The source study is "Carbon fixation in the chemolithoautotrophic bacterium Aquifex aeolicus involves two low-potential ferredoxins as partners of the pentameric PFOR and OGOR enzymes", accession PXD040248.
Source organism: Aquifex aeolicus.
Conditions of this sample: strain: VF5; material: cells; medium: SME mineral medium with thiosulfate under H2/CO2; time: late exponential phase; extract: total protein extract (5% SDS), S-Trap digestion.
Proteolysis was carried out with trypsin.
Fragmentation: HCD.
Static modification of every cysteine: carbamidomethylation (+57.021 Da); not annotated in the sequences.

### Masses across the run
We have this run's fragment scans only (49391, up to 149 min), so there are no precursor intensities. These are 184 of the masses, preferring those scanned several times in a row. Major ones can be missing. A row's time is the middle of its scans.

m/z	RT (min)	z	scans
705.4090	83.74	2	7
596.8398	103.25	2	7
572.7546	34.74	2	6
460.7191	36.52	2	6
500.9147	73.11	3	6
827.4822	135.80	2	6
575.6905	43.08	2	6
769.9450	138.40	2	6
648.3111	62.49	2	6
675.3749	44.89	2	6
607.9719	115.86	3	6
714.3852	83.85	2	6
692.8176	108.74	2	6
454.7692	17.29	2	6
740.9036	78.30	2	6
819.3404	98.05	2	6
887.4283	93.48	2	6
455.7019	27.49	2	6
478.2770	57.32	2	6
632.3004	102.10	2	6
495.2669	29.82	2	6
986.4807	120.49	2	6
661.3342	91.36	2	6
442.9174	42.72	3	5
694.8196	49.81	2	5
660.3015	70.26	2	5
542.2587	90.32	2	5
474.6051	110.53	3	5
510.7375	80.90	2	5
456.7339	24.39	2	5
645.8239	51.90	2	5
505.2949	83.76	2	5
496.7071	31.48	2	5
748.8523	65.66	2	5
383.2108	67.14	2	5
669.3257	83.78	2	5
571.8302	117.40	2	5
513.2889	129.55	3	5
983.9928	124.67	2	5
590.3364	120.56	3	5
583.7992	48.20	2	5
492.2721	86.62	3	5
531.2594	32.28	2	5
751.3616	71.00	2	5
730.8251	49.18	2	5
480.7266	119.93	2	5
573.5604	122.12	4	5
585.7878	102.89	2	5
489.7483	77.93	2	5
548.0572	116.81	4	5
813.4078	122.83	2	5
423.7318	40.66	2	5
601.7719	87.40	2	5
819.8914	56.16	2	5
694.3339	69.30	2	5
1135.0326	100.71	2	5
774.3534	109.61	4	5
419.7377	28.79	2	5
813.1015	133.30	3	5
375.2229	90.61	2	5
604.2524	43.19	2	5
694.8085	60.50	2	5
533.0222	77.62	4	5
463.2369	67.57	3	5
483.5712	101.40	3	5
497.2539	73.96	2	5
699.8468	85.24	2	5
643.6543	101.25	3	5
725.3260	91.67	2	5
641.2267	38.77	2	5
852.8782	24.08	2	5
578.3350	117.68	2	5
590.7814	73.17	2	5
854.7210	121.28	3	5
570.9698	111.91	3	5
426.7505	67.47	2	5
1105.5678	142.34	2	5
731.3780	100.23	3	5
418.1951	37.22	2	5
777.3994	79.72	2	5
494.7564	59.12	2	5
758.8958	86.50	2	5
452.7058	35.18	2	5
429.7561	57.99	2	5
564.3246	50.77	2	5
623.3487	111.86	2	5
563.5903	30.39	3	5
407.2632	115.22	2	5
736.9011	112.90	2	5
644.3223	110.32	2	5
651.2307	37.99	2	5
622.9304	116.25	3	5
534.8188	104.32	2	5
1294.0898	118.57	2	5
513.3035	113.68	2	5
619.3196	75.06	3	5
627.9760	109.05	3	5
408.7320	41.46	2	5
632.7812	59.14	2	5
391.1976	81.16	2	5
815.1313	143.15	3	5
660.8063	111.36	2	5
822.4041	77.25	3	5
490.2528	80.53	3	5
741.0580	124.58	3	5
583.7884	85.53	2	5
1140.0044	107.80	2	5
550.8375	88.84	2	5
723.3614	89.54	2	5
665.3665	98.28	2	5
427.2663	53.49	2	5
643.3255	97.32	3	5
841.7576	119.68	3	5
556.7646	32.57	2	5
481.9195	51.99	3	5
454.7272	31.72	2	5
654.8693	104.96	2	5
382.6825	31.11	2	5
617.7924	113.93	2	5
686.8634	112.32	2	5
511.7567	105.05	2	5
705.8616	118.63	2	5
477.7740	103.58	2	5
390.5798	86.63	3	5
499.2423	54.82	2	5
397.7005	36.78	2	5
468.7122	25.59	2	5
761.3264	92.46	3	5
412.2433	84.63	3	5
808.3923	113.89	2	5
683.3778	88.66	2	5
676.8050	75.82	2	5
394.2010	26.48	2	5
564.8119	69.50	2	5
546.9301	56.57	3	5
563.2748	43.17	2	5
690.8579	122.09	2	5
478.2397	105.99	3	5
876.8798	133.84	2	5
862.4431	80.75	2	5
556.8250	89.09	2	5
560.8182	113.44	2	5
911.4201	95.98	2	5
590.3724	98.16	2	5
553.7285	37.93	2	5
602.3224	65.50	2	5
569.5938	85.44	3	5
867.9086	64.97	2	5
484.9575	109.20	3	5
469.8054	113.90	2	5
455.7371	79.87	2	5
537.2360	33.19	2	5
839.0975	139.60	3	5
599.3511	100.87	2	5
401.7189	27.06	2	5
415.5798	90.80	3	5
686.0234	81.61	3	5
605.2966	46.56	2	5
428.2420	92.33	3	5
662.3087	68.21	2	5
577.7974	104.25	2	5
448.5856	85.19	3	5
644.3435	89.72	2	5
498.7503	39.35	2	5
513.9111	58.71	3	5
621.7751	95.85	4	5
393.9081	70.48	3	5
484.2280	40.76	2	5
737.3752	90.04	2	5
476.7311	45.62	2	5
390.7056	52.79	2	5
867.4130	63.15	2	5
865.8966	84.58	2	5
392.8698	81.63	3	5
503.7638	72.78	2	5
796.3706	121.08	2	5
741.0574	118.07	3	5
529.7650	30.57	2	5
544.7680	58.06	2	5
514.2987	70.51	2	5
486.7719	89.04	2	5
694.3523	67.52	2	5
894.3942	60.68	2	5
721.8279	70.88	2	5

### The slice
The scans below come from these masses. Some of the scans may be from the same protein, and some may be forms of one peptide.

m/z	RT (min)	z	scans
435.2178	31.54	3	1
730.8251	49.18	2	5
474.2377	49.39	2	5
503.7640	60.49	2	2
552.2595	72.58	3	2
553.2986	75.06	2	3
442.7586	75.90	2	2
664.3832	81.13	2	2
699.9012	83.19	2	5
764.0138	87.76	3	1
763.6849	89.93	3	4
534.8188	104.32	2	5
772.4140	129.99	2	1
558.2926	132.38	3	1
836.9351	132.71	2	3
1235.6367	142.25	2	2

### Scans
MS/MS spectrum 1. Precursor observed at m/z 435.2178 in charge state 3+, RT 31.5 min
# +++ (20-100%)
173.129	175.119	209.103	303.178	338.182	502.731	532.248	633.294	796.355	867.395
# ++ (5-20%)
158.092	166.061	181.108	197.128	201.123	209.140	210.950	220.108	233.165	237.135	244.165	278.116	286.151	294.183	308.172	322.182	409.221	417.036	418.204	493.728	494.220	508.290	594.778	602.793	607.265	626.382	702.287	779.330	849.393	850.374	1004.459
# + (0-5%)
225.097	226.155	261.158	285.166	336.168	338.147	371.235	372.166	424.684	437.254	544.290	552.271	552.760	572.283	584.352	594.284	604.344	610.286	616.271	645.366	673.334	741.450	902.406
Peaks accounted for: y1+ +R 175.12, y2+ +Q 303.18, y3+ +D 418.20, y4+ +N 532.25, y5+ +T 633.29, y6+ +Y 796.36, y7+ +A 867.40, y8+ +H 1004.46, y8++ 502.73, y9++ +V 552.27, y10++ +T 602.79, b2+ +VT 201.12, b4+ +VH 437.25, b5+ +A 508.29, y1-NH3+ 158.09, y2-H2O+ 285.17, y2-NH3+ 286.15, y5-NH3+ 616.27, y6-NH3+ 779.33, y7-H2O+ 849.39, y7-NH3+ 850.37, y8-H2O++ 493.73, y8-NH3++ 494.22, a2+ 173.13, internal-HA-CO 181.11, internal-HA 209.10, internal-VH-CO 209.14, internal-VH 237.14, internal-VHA 308.17, internal-TVH 338.18, internal-HAY 372.17, internal-TVHA 409.22
Best match: VTVHAYTNDQR [0.99]

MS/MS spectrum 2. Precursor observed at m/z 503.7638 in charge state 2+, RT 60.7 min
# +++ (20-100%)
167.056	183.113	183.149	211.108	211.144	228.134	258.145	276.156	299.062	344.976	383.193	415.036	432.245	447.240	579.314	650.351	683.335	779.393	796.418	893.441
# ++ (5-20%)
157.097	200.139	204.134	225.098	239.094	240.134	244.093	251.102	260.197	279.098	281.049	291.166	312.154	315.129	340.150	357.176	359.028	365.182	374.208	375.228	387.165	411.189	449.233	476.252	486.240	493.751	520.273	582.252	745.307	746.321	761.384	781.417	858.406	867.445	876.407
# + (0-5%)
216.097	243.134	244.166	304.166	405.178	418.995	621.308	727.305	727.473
Peaks accounted for: y2+ +EK 276.16, y3+ +V 375.23, y4+ +G 432.25, y5+ +F 579.31, y6+ +A 650.35, y7+ +E 779.39, y8+ +N 893.44, b2+ +LN 228.13, b3+ +E 357.18, y2-H2O+ 258.15, y7-H2O+ 761.38, y8-NH3+ 876.41, b2-NH3+ 211.11, b3-NH3+ 340.15, b4-NH3+ 411.19, a2+ 200.14, internal-GV 157.10, internal-NE-CO 216.10, internal-NE 244.09, internal-FGV 304.17, internal-NEA 315.13, internal-EAFG 405.18
Best match: LNEAFGVEK [0.99]

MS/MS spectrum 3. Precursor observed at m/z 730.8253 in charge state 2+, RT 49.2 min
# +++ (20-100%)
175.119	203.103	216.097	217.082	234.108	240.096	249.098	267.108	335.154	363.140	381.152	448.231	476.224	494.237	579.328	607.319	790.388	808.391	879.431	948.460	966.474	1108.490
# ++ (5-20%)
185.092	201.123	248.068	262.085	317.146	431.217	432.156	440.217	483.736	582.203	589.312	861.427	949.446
Peaks accounted for: y2+ +TN 234.11, y3+ +T 335.15, b2+ +EH 267.11, b3+ +N 381.15, b4+ +I 494.24, b5+ +I 607.32, b7+ +SN 808.39, b8+ +A 879.43, b8++ 440.22, b9+ +S 966.47, b9++ 483.74, y2-H2O+ 216.10, y2-NH3+ 217.08, y3-H2O+ 317.15, b2-H2O+ 249.10, b3-H2O+ 363.14, b4-H2O+ 476.22, b5-H2O+ 589.31, b7-H2O+ 790.39, b8-H2O+ 861.43, b8-H2O++ 431.22, b9-H2O+ 948.46, b9-NH3+ 949.45, b10-H2O+ 1108.49, a5+ 579.33, internal-TT-H2O 185.09, internal-IS 201.12, internal-TT 203.10, internal-SC 248.07, internal-CT 262.09
Best match: EHNIISNASCTTN [0.99]

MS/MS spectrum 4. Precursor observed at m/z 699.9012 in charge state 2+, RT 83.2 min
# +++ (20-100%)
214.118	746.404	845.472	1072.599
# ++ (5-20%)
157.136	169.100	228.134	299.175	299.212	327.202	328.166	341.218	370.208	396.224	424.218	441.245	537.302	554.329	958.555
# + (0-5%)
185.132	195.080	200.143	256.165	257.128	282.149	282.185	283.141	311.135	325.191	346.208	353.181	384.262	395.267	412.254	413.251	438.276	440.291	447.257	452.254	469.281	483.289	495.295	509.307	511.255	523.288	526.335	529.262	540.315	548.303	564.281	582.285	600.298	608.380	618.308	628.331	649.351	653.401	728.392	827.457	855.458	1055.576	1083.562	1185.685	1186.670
Peaks accounted for: y4+ 346.21, y5+ +T 447.26, y6+ +T 548.30, y7+ +T 649.35, y8+ +P 746.40, y9+ +V 845.47, y10+ +I 958.56, y11+ +N 1072.60, y12+ +I 1185.69, b3+ +AAA 214.12, b4+ +I 327.20, b5+ +N 441.25, b6+ +I 554.33, b7+ +V 653.40, y8-H2O+ 728.39, y9-H2O+ 827.46, y11-NH3+ 1055.58, b5-NH3+ 424.22, b6-NH3+ 537.30, a5+ 413.25, a6+ 526.34, internal-IN 228.13, internal-AAI 256.17, internal-INI 341.22, internal-AAIN 370.21, internal-AINI 412.25, internal-PTTTGA 529.26
Best match: AAAINIVPTTTGAAK [0.99]

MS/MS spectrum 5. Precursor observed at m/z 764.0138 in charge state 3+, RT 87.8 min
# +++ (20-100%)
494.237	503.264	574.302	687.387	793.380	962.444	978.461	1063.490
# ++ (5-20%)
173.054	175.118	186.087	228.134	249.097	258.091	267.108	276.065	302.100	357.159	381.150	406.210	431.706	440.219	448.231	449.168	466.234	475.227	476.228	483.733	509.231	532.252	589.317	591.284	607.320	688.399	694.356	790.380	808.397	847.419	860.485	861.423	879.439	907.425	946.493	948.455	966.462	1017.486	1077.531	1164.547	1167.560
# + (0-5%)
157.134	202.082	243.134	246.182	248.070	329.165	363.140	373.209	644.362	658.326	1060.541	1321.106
Compared with scan 3, this peptide measures about 829.38 Da heavier. Recurring here: that scan's b3+, b4+, b5+, b7+, b8+, b8++, b9+ and b9++. Moved by the same mass: scan 3's y2+ to 1063.49 (y9+ here), y3+ to 1164.55 (y10+ here).
Peaks accounted for: y2+ +VK 246.18, y3+ +C 406.21, y4+ +P 503.26, y5+ +A 574.30, y6+ +L 687.39, y7+ +C 847.42, y8+ +N[Deamidated] 962.44, y9+ +T 1063.49, y9++ 532.25, y10+ +T 1164.55, b2+ +EH 267.11, b3+ +N 381.15, b4+ +I 494.24, b5+ +I 607.32, b6+ +S 694.36, b7+ +N 808.40, b8+ +A 879.44, b8++ 440.22, b9+ +S 966.46, b9++ 483.73, b2-H2O+ 249.10, b3-H2O+ 363.14, b4-H2O+ 476.23, b5-H2O+ 589.32, b7-H2O+ 790.38, b8-H2O+ 861.42, b8-NH3++ 431.71, b9-H2O+ 948.46, b9-NH3++ 475.23, internal-NA 186.09, internal-SN 202.08, internal-NI 228.13, internal-SC 248.07, internal-PC 258.09, internal-N[Deamidated]C 276.07, internal-PCV 357.16
Best match: EHNIISNASCTTN[Deamidated]CLAPCVK [0.99]

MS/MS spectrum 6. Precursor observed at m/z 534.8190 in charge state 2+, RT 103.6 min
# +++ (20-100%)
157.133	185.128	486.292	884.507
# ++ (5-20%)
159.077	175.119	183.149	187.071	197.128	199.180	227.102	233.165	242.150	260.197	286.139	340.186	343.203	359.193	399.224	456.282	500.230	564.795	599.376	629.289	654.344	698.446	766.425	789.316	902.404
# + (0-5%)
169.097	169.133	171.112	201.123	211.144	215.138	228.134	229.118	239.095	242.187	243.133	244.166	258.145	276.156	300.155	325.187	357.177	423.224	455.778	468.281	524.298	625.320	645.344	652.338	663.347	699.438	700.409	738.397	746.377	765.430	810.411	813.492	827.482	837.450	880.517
Peaks accounted for: y2+ +LK 260.20, y4+ +PE 486.29, y5+ +I 599.38, y6+ +V 698.45, y7+ +E 827.48, y8+ +G 884.51, b2+ +AI 185.13, b3+ +G 242.15, y2-H2O+ 242.19, y4-H2O+ 468.28, a2+ 157.13, internal-GE-CO 159.08, internal-IG 171.11, internal-IP-CO 183.15, internal-GE 187.07, internal-EV-CO 201.12, internal-IP 211.14, internal-EL-CO 215.14, internal-PE 227.10, internal-EV 229.12, internal-EL 243.13, internal-GEV 286.14, internal-IGE 300.16, internal-IPE 340.19, internal-IGEV 399.22
Best match: AIGEVIPELK [0.99]

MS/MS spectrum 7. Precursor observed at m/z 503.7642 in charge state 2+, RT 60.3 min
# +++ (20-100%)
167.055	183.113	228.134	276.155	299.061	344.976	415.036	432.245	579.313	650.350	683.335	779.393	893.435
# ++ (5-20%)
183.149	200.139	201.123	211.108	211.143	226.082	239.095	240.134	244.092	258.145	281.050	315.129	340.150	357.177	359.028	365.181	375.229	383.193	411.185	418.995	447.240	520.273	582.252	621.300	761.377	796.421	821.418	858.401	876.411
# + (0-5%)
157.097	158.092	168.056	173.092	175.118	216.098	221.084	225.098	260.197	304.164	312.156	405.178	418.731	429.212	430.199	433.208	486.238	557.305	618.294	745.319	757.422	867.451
Same precursor as scan 2 and at about the same time. The peaks in common include scan 2's b2+, b3+, y2+, y4+, y5+, y6+, y7+ and y8+.
Peaks accounted for: y2+ +EK 276.16, y4+ +GV 432.25, y5+ +F 579.31, y6+ +A 650.35, y7+ +E 779.39, y8+ +N 893.44, b2+ +LN 228.13, b3+ +E 357.18, y2-H2O+ 258.15, y7-H2O+ 761.38, y8-NH3+ 876.41, b2-NH3+ 211.11, b3-NH3+ 340.15, b4-NH3+ 411.19, a2+ 200.14, internal-GV 157.10, internal-NE-CO 216.10, internal-NE-H2O 226.08, internal-NE 244.09, internal-FGV 304.16, internal-NEA 315.13, internal-EAFG 405.18, internal-FGVE 433.21
Best match: LNEAFGVEK [0.99]

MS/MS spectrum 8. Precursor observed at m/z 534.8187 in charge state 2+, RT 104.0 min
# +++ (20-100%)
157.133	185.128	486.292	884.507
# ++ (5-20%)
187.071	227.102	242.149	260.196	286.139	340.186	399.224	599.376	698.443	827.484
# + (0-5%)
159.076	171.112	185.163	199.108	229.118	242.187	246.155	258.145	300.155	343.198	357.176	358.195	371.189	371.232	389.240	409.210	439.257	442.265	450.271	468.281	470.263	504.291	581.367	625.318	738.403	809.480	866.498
The same precursor as scan 6 and at about the same time. The peaks in common include scan 6's b2+, b3+, y2+, y4+, y5+, y6+, y7+ and y8+.
Peaks accounted for: y2+ +LK 260.20, y3+ +E 389.24, y4+ +P 486.29, y5+ +I 599.38, y6+ +V 698.44, y7+ +E 827.48, y8+ +G 884.51, b2+ +AI 185.13, b3+ +G 242.15, b4+ +E 371.19, b5+ +V 470.26, y2-H2O+ 242.19, y3-H2O+ 371.23, y4-H2O+ 468.28, y5-H2O+ 581.37, y7-H2O+ 809.48, y8-H2O+ 866.50, a2+ 157.13, a4+ 343.20, a5+ 442.27, internal-GE-CO 159.08, internal-IG 171.11, internal-GE 187.07, internal-PE-CO 199.11, internal-PE 227.10, internal-EV 229.12, internal-GEV 286.14, internal-IGE 300.16, internal-IPE 340.19, internal-IGEV 399.22, internal-EVIP 439.26
Best match: AIGEVIPELK [0.99]

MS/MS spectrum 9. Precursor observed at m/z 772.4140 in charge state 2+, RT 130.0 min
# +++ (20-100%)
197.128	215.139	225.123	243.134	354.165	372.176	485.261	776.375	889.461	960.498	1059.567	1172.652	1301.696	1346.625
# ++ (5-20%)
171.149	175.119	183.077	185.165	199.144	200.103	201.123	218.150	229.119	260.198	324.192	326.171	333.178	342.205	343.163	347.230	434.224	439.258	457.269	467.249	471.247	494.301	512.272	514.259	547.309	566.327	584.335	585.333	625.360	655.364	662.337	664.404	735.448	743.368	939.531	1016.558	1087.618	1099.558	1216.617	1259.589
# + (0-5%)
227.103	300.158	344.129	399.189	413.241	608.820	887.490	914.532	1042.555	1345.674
Peaks accounted for: y2+ +AK 218.15, y3+ +D 333.18, y4+ +T 434.22, y5+ +L 547.31, y6+ +D 662.34, y7+ +N 776.38, y8+ +I 889.46, y9+ +A 960.50, y10+ +V 1059.57, y11+ +I 1172.65, y12+ +E 1301.70, b2+ +EI 243.13, b3+ +E 372.18, b4+ +I 485.26, b5+ +V 584.34, b6+ +A 655.36, y2-NH3+ 201.12, b2-H2O+ 225.12, b3-H2O+ 354.17, b4-H2O+ 467.25, a2+ 215.14, a4+ 457.27, internal-DL 229.12, internal-EIV-H2O 324.19, internal-EIV 342.21, internal-IND 343.16, internal-EIVA 413.24
Best match: EIEIVAINDLTDAK [0.99]

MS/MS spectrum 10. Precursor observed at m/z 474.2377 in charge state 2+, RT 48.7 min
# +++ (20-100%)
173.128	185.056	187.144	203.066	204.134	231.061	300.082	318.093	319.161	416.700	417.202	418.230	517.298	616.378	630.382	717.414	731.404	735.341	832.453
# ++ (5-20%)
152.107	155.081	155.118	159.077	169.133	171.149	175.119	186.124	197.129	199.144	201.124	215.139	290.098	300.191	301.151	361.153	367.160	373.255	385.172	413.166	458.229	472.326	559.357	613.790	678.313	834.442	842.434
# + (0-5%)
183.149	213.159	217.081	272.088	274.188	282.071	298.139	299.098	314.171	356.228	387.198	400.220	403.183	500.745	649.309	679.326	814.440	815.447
Peaks accounted for: y2+ +GK 204.13, y3+ +D 319.16, y4+ +V 418.23, y5+ +V 517.30, y6+ +I 630.38, y7+ +S 717.41, b2+ +DD 231.06, b3+ +S 318.09, y2-H2O+ 186.12, y3-H2O+ 301.15, y4-H2O+ 400.22, b3-H2O+ 300.08, b4-H2O+ 413.17, a2+ 203.07, a3+ 290.10, internal-VV-CO 171.15, internal-SI-CO 173.13, internal-VV 199.14, internal-SI 201.12, internal-IV 213.16, internal-SIV 300.19, internal-VVD 314.17
Best match: DDSIVVDGK [0.99]

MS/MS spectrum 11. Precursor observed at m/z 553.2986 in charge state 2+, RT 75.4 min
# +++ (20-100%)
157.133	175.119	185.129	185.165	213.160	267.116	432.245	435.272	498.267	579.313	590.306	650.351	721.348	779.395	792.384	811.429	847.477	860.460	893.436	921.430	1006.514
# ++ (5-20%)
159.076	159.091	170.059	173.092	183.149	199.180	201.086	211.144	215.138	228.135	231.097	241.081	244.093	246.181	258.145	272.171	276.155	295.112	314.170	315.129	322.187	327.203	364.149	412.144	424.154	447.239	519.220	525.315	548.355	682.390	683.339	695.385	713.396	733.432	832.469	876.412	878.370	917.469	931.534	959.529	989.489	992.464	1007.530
Compared with scan 7, the neutral mass is about 99.07 Da heavier. The peaks in common include that scan's y2+, y4+, y5+, y6+, y7+ and y8+. Shifted by that mass: that scan's b2+ to 327.20 (b3+ here).
Peaks accounted for: y2+ +EK 276.16, y4+ +GV 432.25, y5+ +F 579.31, y6+ +A 650.35, y7+ +E 779.40, y8+ +N 893.44, y9+ +L 1006.51, b2+ +VL 213.16, b3+ +N 327.20, y2-H2O+ 258.15, y8-NH3+ 876.41, y9-NH3+ 989.49, a2+ 185.17, internal-NEA 315.13
Best match: VLNEAFGVEK [0.99]

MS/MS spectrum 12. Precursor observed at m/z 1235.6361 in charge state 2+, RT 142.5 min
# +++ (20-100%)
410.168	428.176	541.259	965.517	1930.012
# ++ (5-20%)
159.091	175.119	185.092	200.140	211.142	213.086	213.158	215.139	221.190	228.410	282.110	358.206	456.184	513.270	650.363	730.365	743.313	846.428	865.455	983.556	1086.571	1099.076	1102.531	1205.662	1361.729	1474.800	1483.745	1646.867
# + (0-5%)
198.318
Peaks accounted for: y1+ +R 175.12, y6+ 650.36, y11+ 1205.66, y13+ +GV 1361.73, y14+ +L 1474.80, y16+ +GD 1646.87, y18+ +PW 1930.01, y18++ 965.52, b2+ +DP 213.09, b4+ +SQ 428.18, b5+ +I 541.26, b3-H2O+ 282.11, b4-H2O+ 410.17, a2+ 185.09, internal-IP 211.14, internal-VI 213.16, internal-PWGD 456.18, imm(W) 159.09
Best match: DPSQIPWGDLGVDVVIEATGVFR [0.90]

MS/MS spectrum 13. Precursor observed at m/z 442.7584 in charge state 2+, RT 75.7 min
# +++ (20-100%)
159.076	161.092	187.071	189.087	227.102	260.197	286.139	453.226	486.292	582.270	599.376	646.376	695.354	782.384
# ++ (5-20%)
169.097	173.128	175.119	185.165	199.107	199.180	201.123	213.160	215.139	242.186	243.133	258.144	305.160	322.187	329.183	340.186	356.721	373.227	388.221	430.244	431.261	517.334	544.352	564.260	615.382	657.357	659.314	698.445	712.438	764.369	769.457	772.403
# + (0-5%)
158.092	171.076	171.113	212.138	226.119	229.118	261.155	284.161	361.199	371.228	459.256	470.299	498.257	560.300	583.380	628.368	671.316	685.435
Against scan 8, the neutral mass is about 184.12 Da lighter. Shared peaks include that scan's y2+, y4+, y5+ and y6+. Moved by the same mass: scan 8's b4+ to 187.07 (b2+ here), b5+ to 286.14 (b3+ here).
Peaks accounted for: y2+ +LK 260.20, y4+ +PE 486.29, y5+ +I 599.38, y6+ +V 698.45, b2+ +GE 187.07, b3+ +V 286.14, y2-H2O+ 242.19, y3-H2O+ 371.23, a2+ 159.08, a3+ 258.14, internal-IPE 340.19
Best match: GEVIPELK [0.95]

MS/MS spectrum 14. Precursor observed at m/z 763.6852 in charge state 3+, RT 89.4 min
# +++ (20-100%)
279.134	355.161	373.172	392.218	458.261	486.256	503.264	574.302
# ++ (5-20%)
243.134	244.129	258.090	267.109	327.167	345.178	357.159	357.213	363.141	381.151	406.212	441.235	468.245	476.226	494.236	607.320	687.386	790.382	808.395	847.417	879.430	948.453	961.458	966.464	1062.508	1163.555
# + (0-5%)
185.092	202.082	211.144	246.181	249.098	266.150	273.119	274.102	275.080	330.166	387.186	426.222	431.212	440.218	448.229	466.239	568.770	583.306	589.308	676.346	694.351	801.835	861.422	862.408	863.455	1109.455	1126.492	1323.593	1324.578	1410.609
Relative to scan 5, the neutral mass is about 0.99 Da lighter. The peaks in common include scan 5's b8++, b9+, y2+, y3+, y4+, y5+, y6+ and y7+. Moved by the same mass: scan 5's y8+ to 961.46, y9+ to 1062.51, y10+ to 1163.56.
Peaks accounted for: y2+ +VK 246.18, y3+ +C 406.21, y4+ +P 503.26, y5+ +A 574.30, y6+ +L 687.39, y7+ +C 847.42, y8+ +N 961.46, y9+ +T 1062.51, y10+ +T 1163.56, y11+ +C 1323.59, y12+ +S 1410.61, b2+ +EH 267.11, b3+ +N 381.15, b4+ +I 494.24, b5+ +I 607.32, b6+ +S 694.35, b7+ +N 808.40, b8+ +A 879.43, b8++ 440.22, b9+ +S 966.46, b10+ +C 1126.49, b14++ 801.84, b2-H2O+ 249.10, b3-H2O+ 363.14, b4-H2O+ 476.23, b5-H2O+ 589.31, b6-H2O+ 676.35, b7-H2O+ 790.38, b8-H2O+ 861.42, b8-NH3+ 862.41, b8-H2O++ 431.21, b9-H2O+ 948.45, a4+ 466.24, internal-SN 202.08, internal-PC 258.09, internal-SNA 273.12, internal-NC 275.08, internal-PCV 357.16
Best match: EHNIISNASCTTNCLAPCVK [0.99]

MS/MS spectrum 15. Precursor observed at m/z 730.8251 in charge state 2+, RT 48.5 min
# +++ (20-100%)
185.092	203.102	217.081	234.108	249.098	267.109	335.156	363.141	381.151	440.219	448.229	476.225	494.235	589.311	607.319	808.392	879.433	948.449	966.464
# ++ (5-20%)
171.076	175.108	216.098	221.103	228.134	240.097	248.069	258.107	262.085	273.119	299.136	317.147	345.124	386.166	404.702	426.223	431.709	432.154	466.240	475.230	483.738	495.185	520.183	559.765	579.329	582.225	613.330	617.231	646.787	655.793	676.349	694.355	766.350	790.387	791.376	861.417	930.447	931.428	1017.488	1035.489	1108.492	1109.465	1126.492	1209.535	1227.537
Same precursor as scan 3. Recurring here: that scan's b5+, b7+, b8+, b8++, b9+, b9++, y2+ and y3+.
Peaks accounted for: y2+ +TN 234.11, y3+ +T 335.16, y4+ +C 495.19, y5+ +S 582.23, b2+ +EH 267.11, b3+ +N 381.15, b4+ +I 494.24, b5+ +I 607.32, b6+ +S 694.36, b7+ +N 808.39, b7++ 404.70, b8+ +A 879.43, b8++ 440.22, b9+ +S 966.46, b9++ 483.74, b10+ +C 1126.49, b11+ +T 1227.54, y2-H2O+ 216.10, y2-NH3+ 217.08, y3-H2O+ 317.15, b2-H2O+ 249.10, b3-H2O+ 363.14, b4-H2O+ 476.23, b5-H2O+ 589.31, b6-H2O+ 676.35, b7-H2O+ 790.39, b7-NH3+ 791.38, b8-H2O+ 861.42, b8-NH3++ 431.71, b9-H2O+ 948.45, b10-H2O+ 1108.49, b10-NH3+ 1109.47, b11-H2O+ 1209.54, b12-H2O++ 655.79, a4+ 466.24, internal-TT-CO 175.11, internal-TT-H2O 185.09, internal-TT 203.10, internal-NI 228.13, internal-SC 248.07, internal-CT 262.09, internal-SNA 273.12
Best match: EHNIISNASCTTN [0.99]

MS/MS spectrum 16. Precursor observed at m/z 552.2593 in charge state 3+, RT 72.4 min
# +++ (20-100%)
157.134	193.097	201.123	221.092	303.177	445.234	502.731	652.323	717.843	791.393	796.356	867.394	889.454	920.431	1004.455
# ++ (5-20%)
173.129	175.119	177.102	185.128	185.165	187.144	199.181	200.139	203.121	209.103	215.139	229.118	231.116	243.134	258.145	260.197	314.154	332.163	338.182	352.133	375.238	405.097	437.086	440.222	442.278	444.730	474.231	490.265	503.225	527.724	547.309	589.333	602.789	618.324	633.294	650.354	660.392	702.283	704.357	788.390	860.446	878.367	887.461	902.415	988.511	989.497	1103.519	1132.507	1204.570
Against scan 1, this peptide measures about 351.12 Da heavier. Shared peaks include scan 1's y1+, y2+, y5+, y6+, y7+, y8+, y8++ and y10++.
Peaks accounted for: y1+ +R 175.12, y2+ +Q 303.18, y5+ +TND 633.29, y6+ +Y 796.36, y7+ +A 867.39, y8+ +H 1004.46, y8++ 502.73, y9+ +V 1103.52, y10+ +T 1204.57, y10++ 602.79, y11++ +V 652.32, y12++ +M 717.84, b2+ +GY 221.09, b3+ +M 352.13, a2+ 193.10, internal-VT-CO 173.13, internal-VT 201.12, internal-MV-CO 203.12, internal-HA 209.10, internal-MV 231.12, internal-MVT-H2O 314.15, internal-MVT 332.16, internal-TVH 338.18
Best match: GYMVTVHAYTNDQR [0.99]

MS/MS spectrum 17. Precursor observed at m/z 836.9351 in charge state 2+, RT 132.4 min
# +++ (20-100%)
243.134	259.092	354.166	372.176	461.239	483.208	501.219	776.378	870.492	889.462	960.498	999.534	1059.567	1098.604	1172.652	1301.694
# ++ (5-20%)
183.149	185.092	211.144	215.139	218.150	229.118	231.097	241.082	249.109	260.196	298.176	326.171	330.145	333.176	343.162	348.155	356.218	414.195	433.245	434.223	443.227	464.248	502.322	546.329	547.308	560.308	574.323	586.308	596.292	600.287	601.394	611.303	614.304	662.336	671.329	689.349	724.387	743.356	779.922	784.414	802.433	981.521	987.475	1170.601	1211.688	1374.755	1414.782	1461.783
Against scan 9, this peptide measures about 129.04 Da heavier. Recurring here: scan 9's y5+, y6+, y7+, y8+, y9+, y10+, y11+ and y12+. Moved by the same mass: scan 9's b2+ to 372.18 (b3+ here), b3+ to 501.22 (b4+ here), b4+ to 614.30 (b5+ here), b6+ to 784.41 (b7+ here).
Peaks accounted for: y2+ +AK 218.15, y3+ +D 333.18, y4+ +T 434.22, y5+ +L 547.31, y6+ +D 662.34, y7+ +N 776.38, y8+ +I 889.46, y9+ +A 960.50, y10+ +V 1059.57, y11+ +I 1172.65, y12+ +E 1301.69, y13+ +I 1414.78, b2+ +EE 259.09, b3+ +I 372.18, b4+ +E 501.22, b5+ +I 614.30, b7+ +VA 784.41, b2-H2O+ 241.08, b3-H2O+ 354.17, b4-H2O+ 483.21, b5-H2O+ 596.29, a2+ 231.10, a5+ 586.31, internal-LT 215.14, internal-DL 229.12, internal-EI 243.13, internal-IND 343.16, internal-IEI 356.22, internal-AIND 414.20
Best match: EEIEIVAINDLTDAK [0.99]

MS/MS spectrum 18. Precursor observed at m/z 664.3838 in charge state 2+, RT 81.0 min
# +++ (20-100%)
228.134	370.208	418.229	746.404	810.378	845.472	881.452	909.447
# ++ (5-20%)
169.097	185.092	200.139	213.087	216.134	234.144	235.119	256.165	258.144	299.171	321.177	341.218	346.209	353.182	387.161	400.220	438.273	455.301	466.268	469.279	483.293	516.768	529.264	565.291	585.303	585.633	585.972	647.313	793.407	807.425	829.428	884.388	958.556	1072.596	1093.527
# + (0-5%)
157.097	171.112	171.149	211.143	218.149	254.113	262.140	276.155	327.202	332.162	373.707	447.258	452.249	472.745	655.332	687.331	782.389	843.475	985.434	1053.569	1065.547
Against scan 4, this peptide measures about 71.03 Da lighter. Recurring here: that scan's y4+, y5+, y8+, y9+, y10+ and y11+. Moved by the same mass: scan 4's b4+ to 256.17 (b3+ here), b5+ to 370.21 (b4+ here), b6+ to 483.29 (b5+ here).
Peaks accounted for: y2+ +AK 218.15, y4+ +GA 346.21, y5+ +T 447.26, y8+ +PTT 746.40, y8++ 373.71, y9+ +V 845.47, y10+ +I 958.56, y11+ +N 1072.60, b3+ +AAI 256.17, b4+ +N 370.21, b5+ +I 483.29, y2-H2O+ 200.14, b4-NH3+ 353.18, b5-NH3+ 466.27, a5+ 455.30, internal-AIN 299.17, internal-NIV 327.20, internal-INI 341.22, internal-PTTTGA 529.26
Best match: AAINIVPTTTGAAK [0.99]

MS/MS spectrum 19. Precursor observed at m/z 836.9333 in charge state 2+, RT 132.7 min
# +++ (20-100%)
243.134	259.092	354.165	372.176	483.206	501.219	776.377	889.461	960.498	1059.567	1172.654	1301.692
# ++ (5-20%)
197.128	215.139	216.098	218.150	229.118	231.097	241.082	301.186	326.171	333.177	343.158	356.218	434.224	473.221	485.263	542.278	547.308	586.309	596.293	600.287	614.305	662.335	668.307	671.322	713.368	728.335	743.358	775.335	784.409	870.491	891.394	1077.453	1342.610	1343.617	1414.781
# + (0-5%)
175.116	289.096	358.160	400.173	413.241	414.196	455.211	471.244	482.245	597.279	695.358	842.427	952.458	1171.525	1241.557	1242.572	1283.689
The same precursor as scan 17 and at about the same time. Recurring here: scan 17's y6+, y7+, y8+, y9+, y10+, y11+, y12+ and y13+.
Peaks accounted for: y2+ +AK 218.15, y3+ +D 333.18, y4+ +T 434.22, y5+ +L 547.31, y6+ +D 662.34, y7+ +N 776.38, y8+ +I 889.46, y9+ +A 960.50, y10+ +V 1059.57, y11+ +I 1172.65, y12+ +E 1301.69, y13+ +I 1414.78, b2+ +EE 259.09, b3+ +I 372.18, b4+ +E 501.22, b5+ +I 614.31, b6+ +V 713.37, b7+ +A 784.41, y12-H2O+ 1283.69, b2-H2O+ 241.08, b3-H2O+ 354.17, b4-H2O+ 483.21, b5-H2O+ 596.29, b6-H2O+ 695.36, a2+ 231.10, a4+ 473.22, a5+ 586.31, internal-LT-H2O 197.13, internal-LT 215.14, internal-DL 229.12, internal-EI 243.13, internal-IEI 356.22, internal-EIVA 413.24, internal-AIND 414.20, internal-EIEI 485.26
Best match: EEIEIVAINDLTDAK [0.99]

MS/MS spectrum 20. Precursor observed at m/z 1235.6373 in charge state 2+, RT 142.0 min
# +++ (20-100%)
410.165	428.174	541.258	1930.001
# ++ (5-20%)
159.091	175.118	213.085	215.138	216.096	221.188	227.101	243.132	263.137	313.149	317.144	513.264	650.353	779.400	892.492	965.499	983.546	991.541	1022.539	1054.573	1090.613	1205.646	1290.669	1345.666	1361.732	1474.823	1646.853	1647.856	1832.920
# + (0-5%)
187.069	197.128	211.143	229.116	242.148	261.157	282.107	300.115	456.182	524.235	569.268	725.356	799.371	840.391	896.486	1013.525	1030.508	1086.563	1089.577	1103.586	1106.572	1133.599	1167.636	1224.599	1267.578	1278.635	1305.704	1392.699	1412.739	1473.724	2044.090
Same precursor as scan 12 and at about the same time. Recurring here: scan 12's y1+, y6+, y11+, y13+, y14+, y16+, y18+ and y18++.
Peaks accounted for: y1+ +R 175.12, y6+ 650.35, y7+ +E 779.40, y8+ +I 892.49, y9+ +V 991.54, y10+ +V 1090.61, y11+ +D 1205.65, y13+ +GV 1361.73, y14+ +L 1474.82, y16+ +GD 1646.85, y17+ +W 1832.92, y18+ +P 1930.00, y18++ 965.50, b2+ +DP 213.09, b3+ +S 300.12, b4+ +Q 428.17, b5+ +I 541.26, y19-NH3++ 1013.53, b3-H2O+ 282.11, b4-H2O+ 410.17, b5-NH3+ 524.24, a5+ 513.26, internal-IP 211.14, internal-IE-CO 215.14, internal-SQ 216.10, internal-DL 229.12, internal-QI 242.15, internal-IE 243.13, internal-PSQ 313.15, internal-PWGD 456.18, internal-PWGDL 569.27, imm(W) 159.09, y16+ isotope 1647.86
Best match: DPSQIPWGDLGVDVVIEATGVFR [0.99]

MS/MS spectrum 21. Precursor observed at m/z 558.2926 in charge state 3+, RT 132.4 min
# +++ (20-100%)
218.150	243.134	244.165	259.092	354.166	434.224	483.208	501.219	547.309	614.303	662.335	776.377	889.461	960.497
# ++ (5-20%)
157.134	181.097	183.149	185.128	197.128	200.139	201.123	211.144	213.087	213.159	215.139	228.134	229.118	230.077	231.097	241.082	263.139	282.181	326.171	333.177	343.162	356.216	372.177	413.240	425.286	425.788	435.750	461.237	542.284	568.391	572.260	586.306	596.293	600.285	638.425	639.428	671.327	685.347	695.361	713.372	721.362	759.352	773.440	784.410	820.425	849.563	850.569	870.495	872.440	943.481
Same neutral mass as scan 17, at another charge and at about the same time. Shared peaks include scan 17's y2+, y3+, y4+, y5+, y6+, y7+, y8+ and y9+.
Peaks accounted for: y2+ +AK 218.15, y3+ +D 333.18, y4+ +T 434.22, y5+ +L 547.31, y6+ +D 662.34, y7+ +N 776.38, y8+ +I 889.46, y9+ +A 960.50, b2+ +EE 259.09, b3+ +I 372.18, b4+ +E 501.22, b5+ +I 614.30, b6+ +V 713.37, b7+ +A 784.41, y2-H2O+ 200.14, y2-NH3+ 201.12, y7-NH3+ 759.35, y8-NH3+ 872.44, y9-NH3+ 943.48, b2-H2O+ 241.08, b3-H2O+ 354.17, b4-H2O+ 483.21, b5-H2O+ 596.29, b6-H2O+ 695.36, a2+ 231.10, a5+ 586.31, internal-AI-CO 157.13, internal-AI 185.13, internal-LT-H2O 197.13, internal-IV 213.16, internal-LT 215.14, internal-IN 228.13, internal-DL 229.12, internal-ND 230.08, internal-EI 243.13, internal-IND 343.16, internal-IEI 356.22, internal-EIVA 413.24
Best match: EEIEIVAINDLTDAK [0.99]

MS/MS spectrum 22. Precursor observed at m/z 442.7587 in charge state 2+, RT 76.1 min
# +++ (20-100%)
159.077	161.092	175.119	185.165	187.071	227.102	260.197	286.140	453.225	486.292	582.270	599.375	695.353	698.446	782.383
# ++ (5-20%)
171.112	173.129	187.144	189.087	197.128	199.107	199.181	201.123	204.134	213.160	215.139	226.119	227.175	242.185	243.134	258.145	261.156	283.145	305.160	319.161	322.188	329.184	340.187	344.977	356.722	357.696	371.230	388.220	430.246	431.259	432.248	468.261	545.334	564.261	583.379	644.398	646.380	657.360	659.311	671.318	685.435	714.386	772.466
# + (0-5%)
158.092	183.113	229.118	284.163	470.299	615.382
Same precursor as scan 13 and at about the same time. Recurring here: scan 13's b2+, b3+, y2+, y4+, y5+ and y6+.
Peaks accounted for: y2+ +LK 260.20, y4+ +PE 486.29, y5+ +I 599.38, y6+ +V 698.45, b2+ +GE 187.07, b3+ +V 286.14, y2-H2O+ 242.19, y3-H2O+ 371.23, a2+ 159.08, a3+ 258.15, internal-IPE 340.19
Best match: GEVIPELK [0.95]

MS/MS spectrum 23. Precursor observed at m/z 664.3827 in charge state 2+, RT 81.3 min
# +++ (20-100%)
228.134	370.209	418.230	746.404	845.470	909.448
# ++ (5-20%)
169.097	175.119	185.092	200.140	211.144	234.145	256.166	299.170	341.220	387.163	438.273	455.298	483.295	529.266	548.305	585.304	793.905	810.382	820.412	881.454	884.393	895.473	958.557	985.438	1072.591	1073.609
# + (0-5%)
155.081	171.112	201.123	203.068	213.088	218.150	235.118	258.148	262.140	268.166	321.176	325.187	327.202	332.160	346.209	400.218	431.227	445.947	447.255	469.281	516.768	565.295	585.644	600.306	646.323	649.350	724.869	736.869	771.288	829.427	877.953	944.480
The same precursor as scan 18 and at about the same time. Recurring here: that scan's b5+, y2+, y4+, y5+, y8+, y9+, y10+ and y11+.
Peaks accounted for: y2+ +AK 218.15, y4+ +GA 346.21, y5+ +T 447.26, y6+ +T 548.31, y7+ +T 649.35, y8+ +P 746.40, y9+ +V 845.47, y10+ +I 958.56, y11+ +N 1072.59, b3+ +AAI 256.17, b4+ +N 370.21, b5+ +I 483.30, y2-H2O+ 200.14, y2-NH3+ 201.12, a5+ 455.30, internal-IN 228.13, internal-AIN 299.17, internal-NIV 327.20, internal-INI 341.22, internal-PTTTGA 529.27
Best match: AAINIVPTTTGAAK [0.99]

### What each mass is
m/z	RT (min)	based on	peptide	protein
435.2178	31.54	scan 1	VTVHAYTNDQR	gap
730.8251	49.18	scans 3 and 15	EHNIISNASCTTN	gap
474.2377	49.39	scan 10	DDSIVVDGK	gap
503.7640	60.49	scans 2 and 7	LNEAFGVEK	gap
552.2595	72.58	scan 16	GYMVTVHAYTNDQR	gap
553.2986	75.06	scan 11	VLNEAFGVEK	gap
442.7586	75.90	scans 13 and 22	GEVIPELK	gap
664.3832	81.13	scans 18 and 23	AAINIVPTTTGAAK	gap
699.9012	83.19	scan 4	AAAINIVPTTTGAAK	gap
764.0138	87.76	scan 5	EHNIISNASCTTN[Deamidated]CLAPCVK	gap
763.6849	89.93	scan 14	EHNIISNASCTTNCLAPCVK	gap
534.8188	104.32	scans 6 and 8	AIGEVIPELK	gap
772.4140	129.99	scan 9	EIEIVAINDLTDAK	gap
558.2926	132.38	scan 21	EEIEIVAINDLTDAK	gap
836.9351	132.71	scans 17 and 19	EEIEIVAINDLTDAK	gap
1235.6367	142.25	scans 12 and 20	DPSQIPWGDLGVDVVIEATGVFR	gap

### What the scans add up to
- Scans 1, 2, 3, 4, 5, 6, 7, 8, 9, 10, 11, 12, 13, 14, 15, 16, 17, 18, 19, 20, 21, 22 and 23: 14 peptides of Glyceraldehyde-3-phosphate dehydrogenase (gap, O67161). These scans cover residues 25-39, 62-70, 79-101, 143-186 and 200-224 of its 342 residues.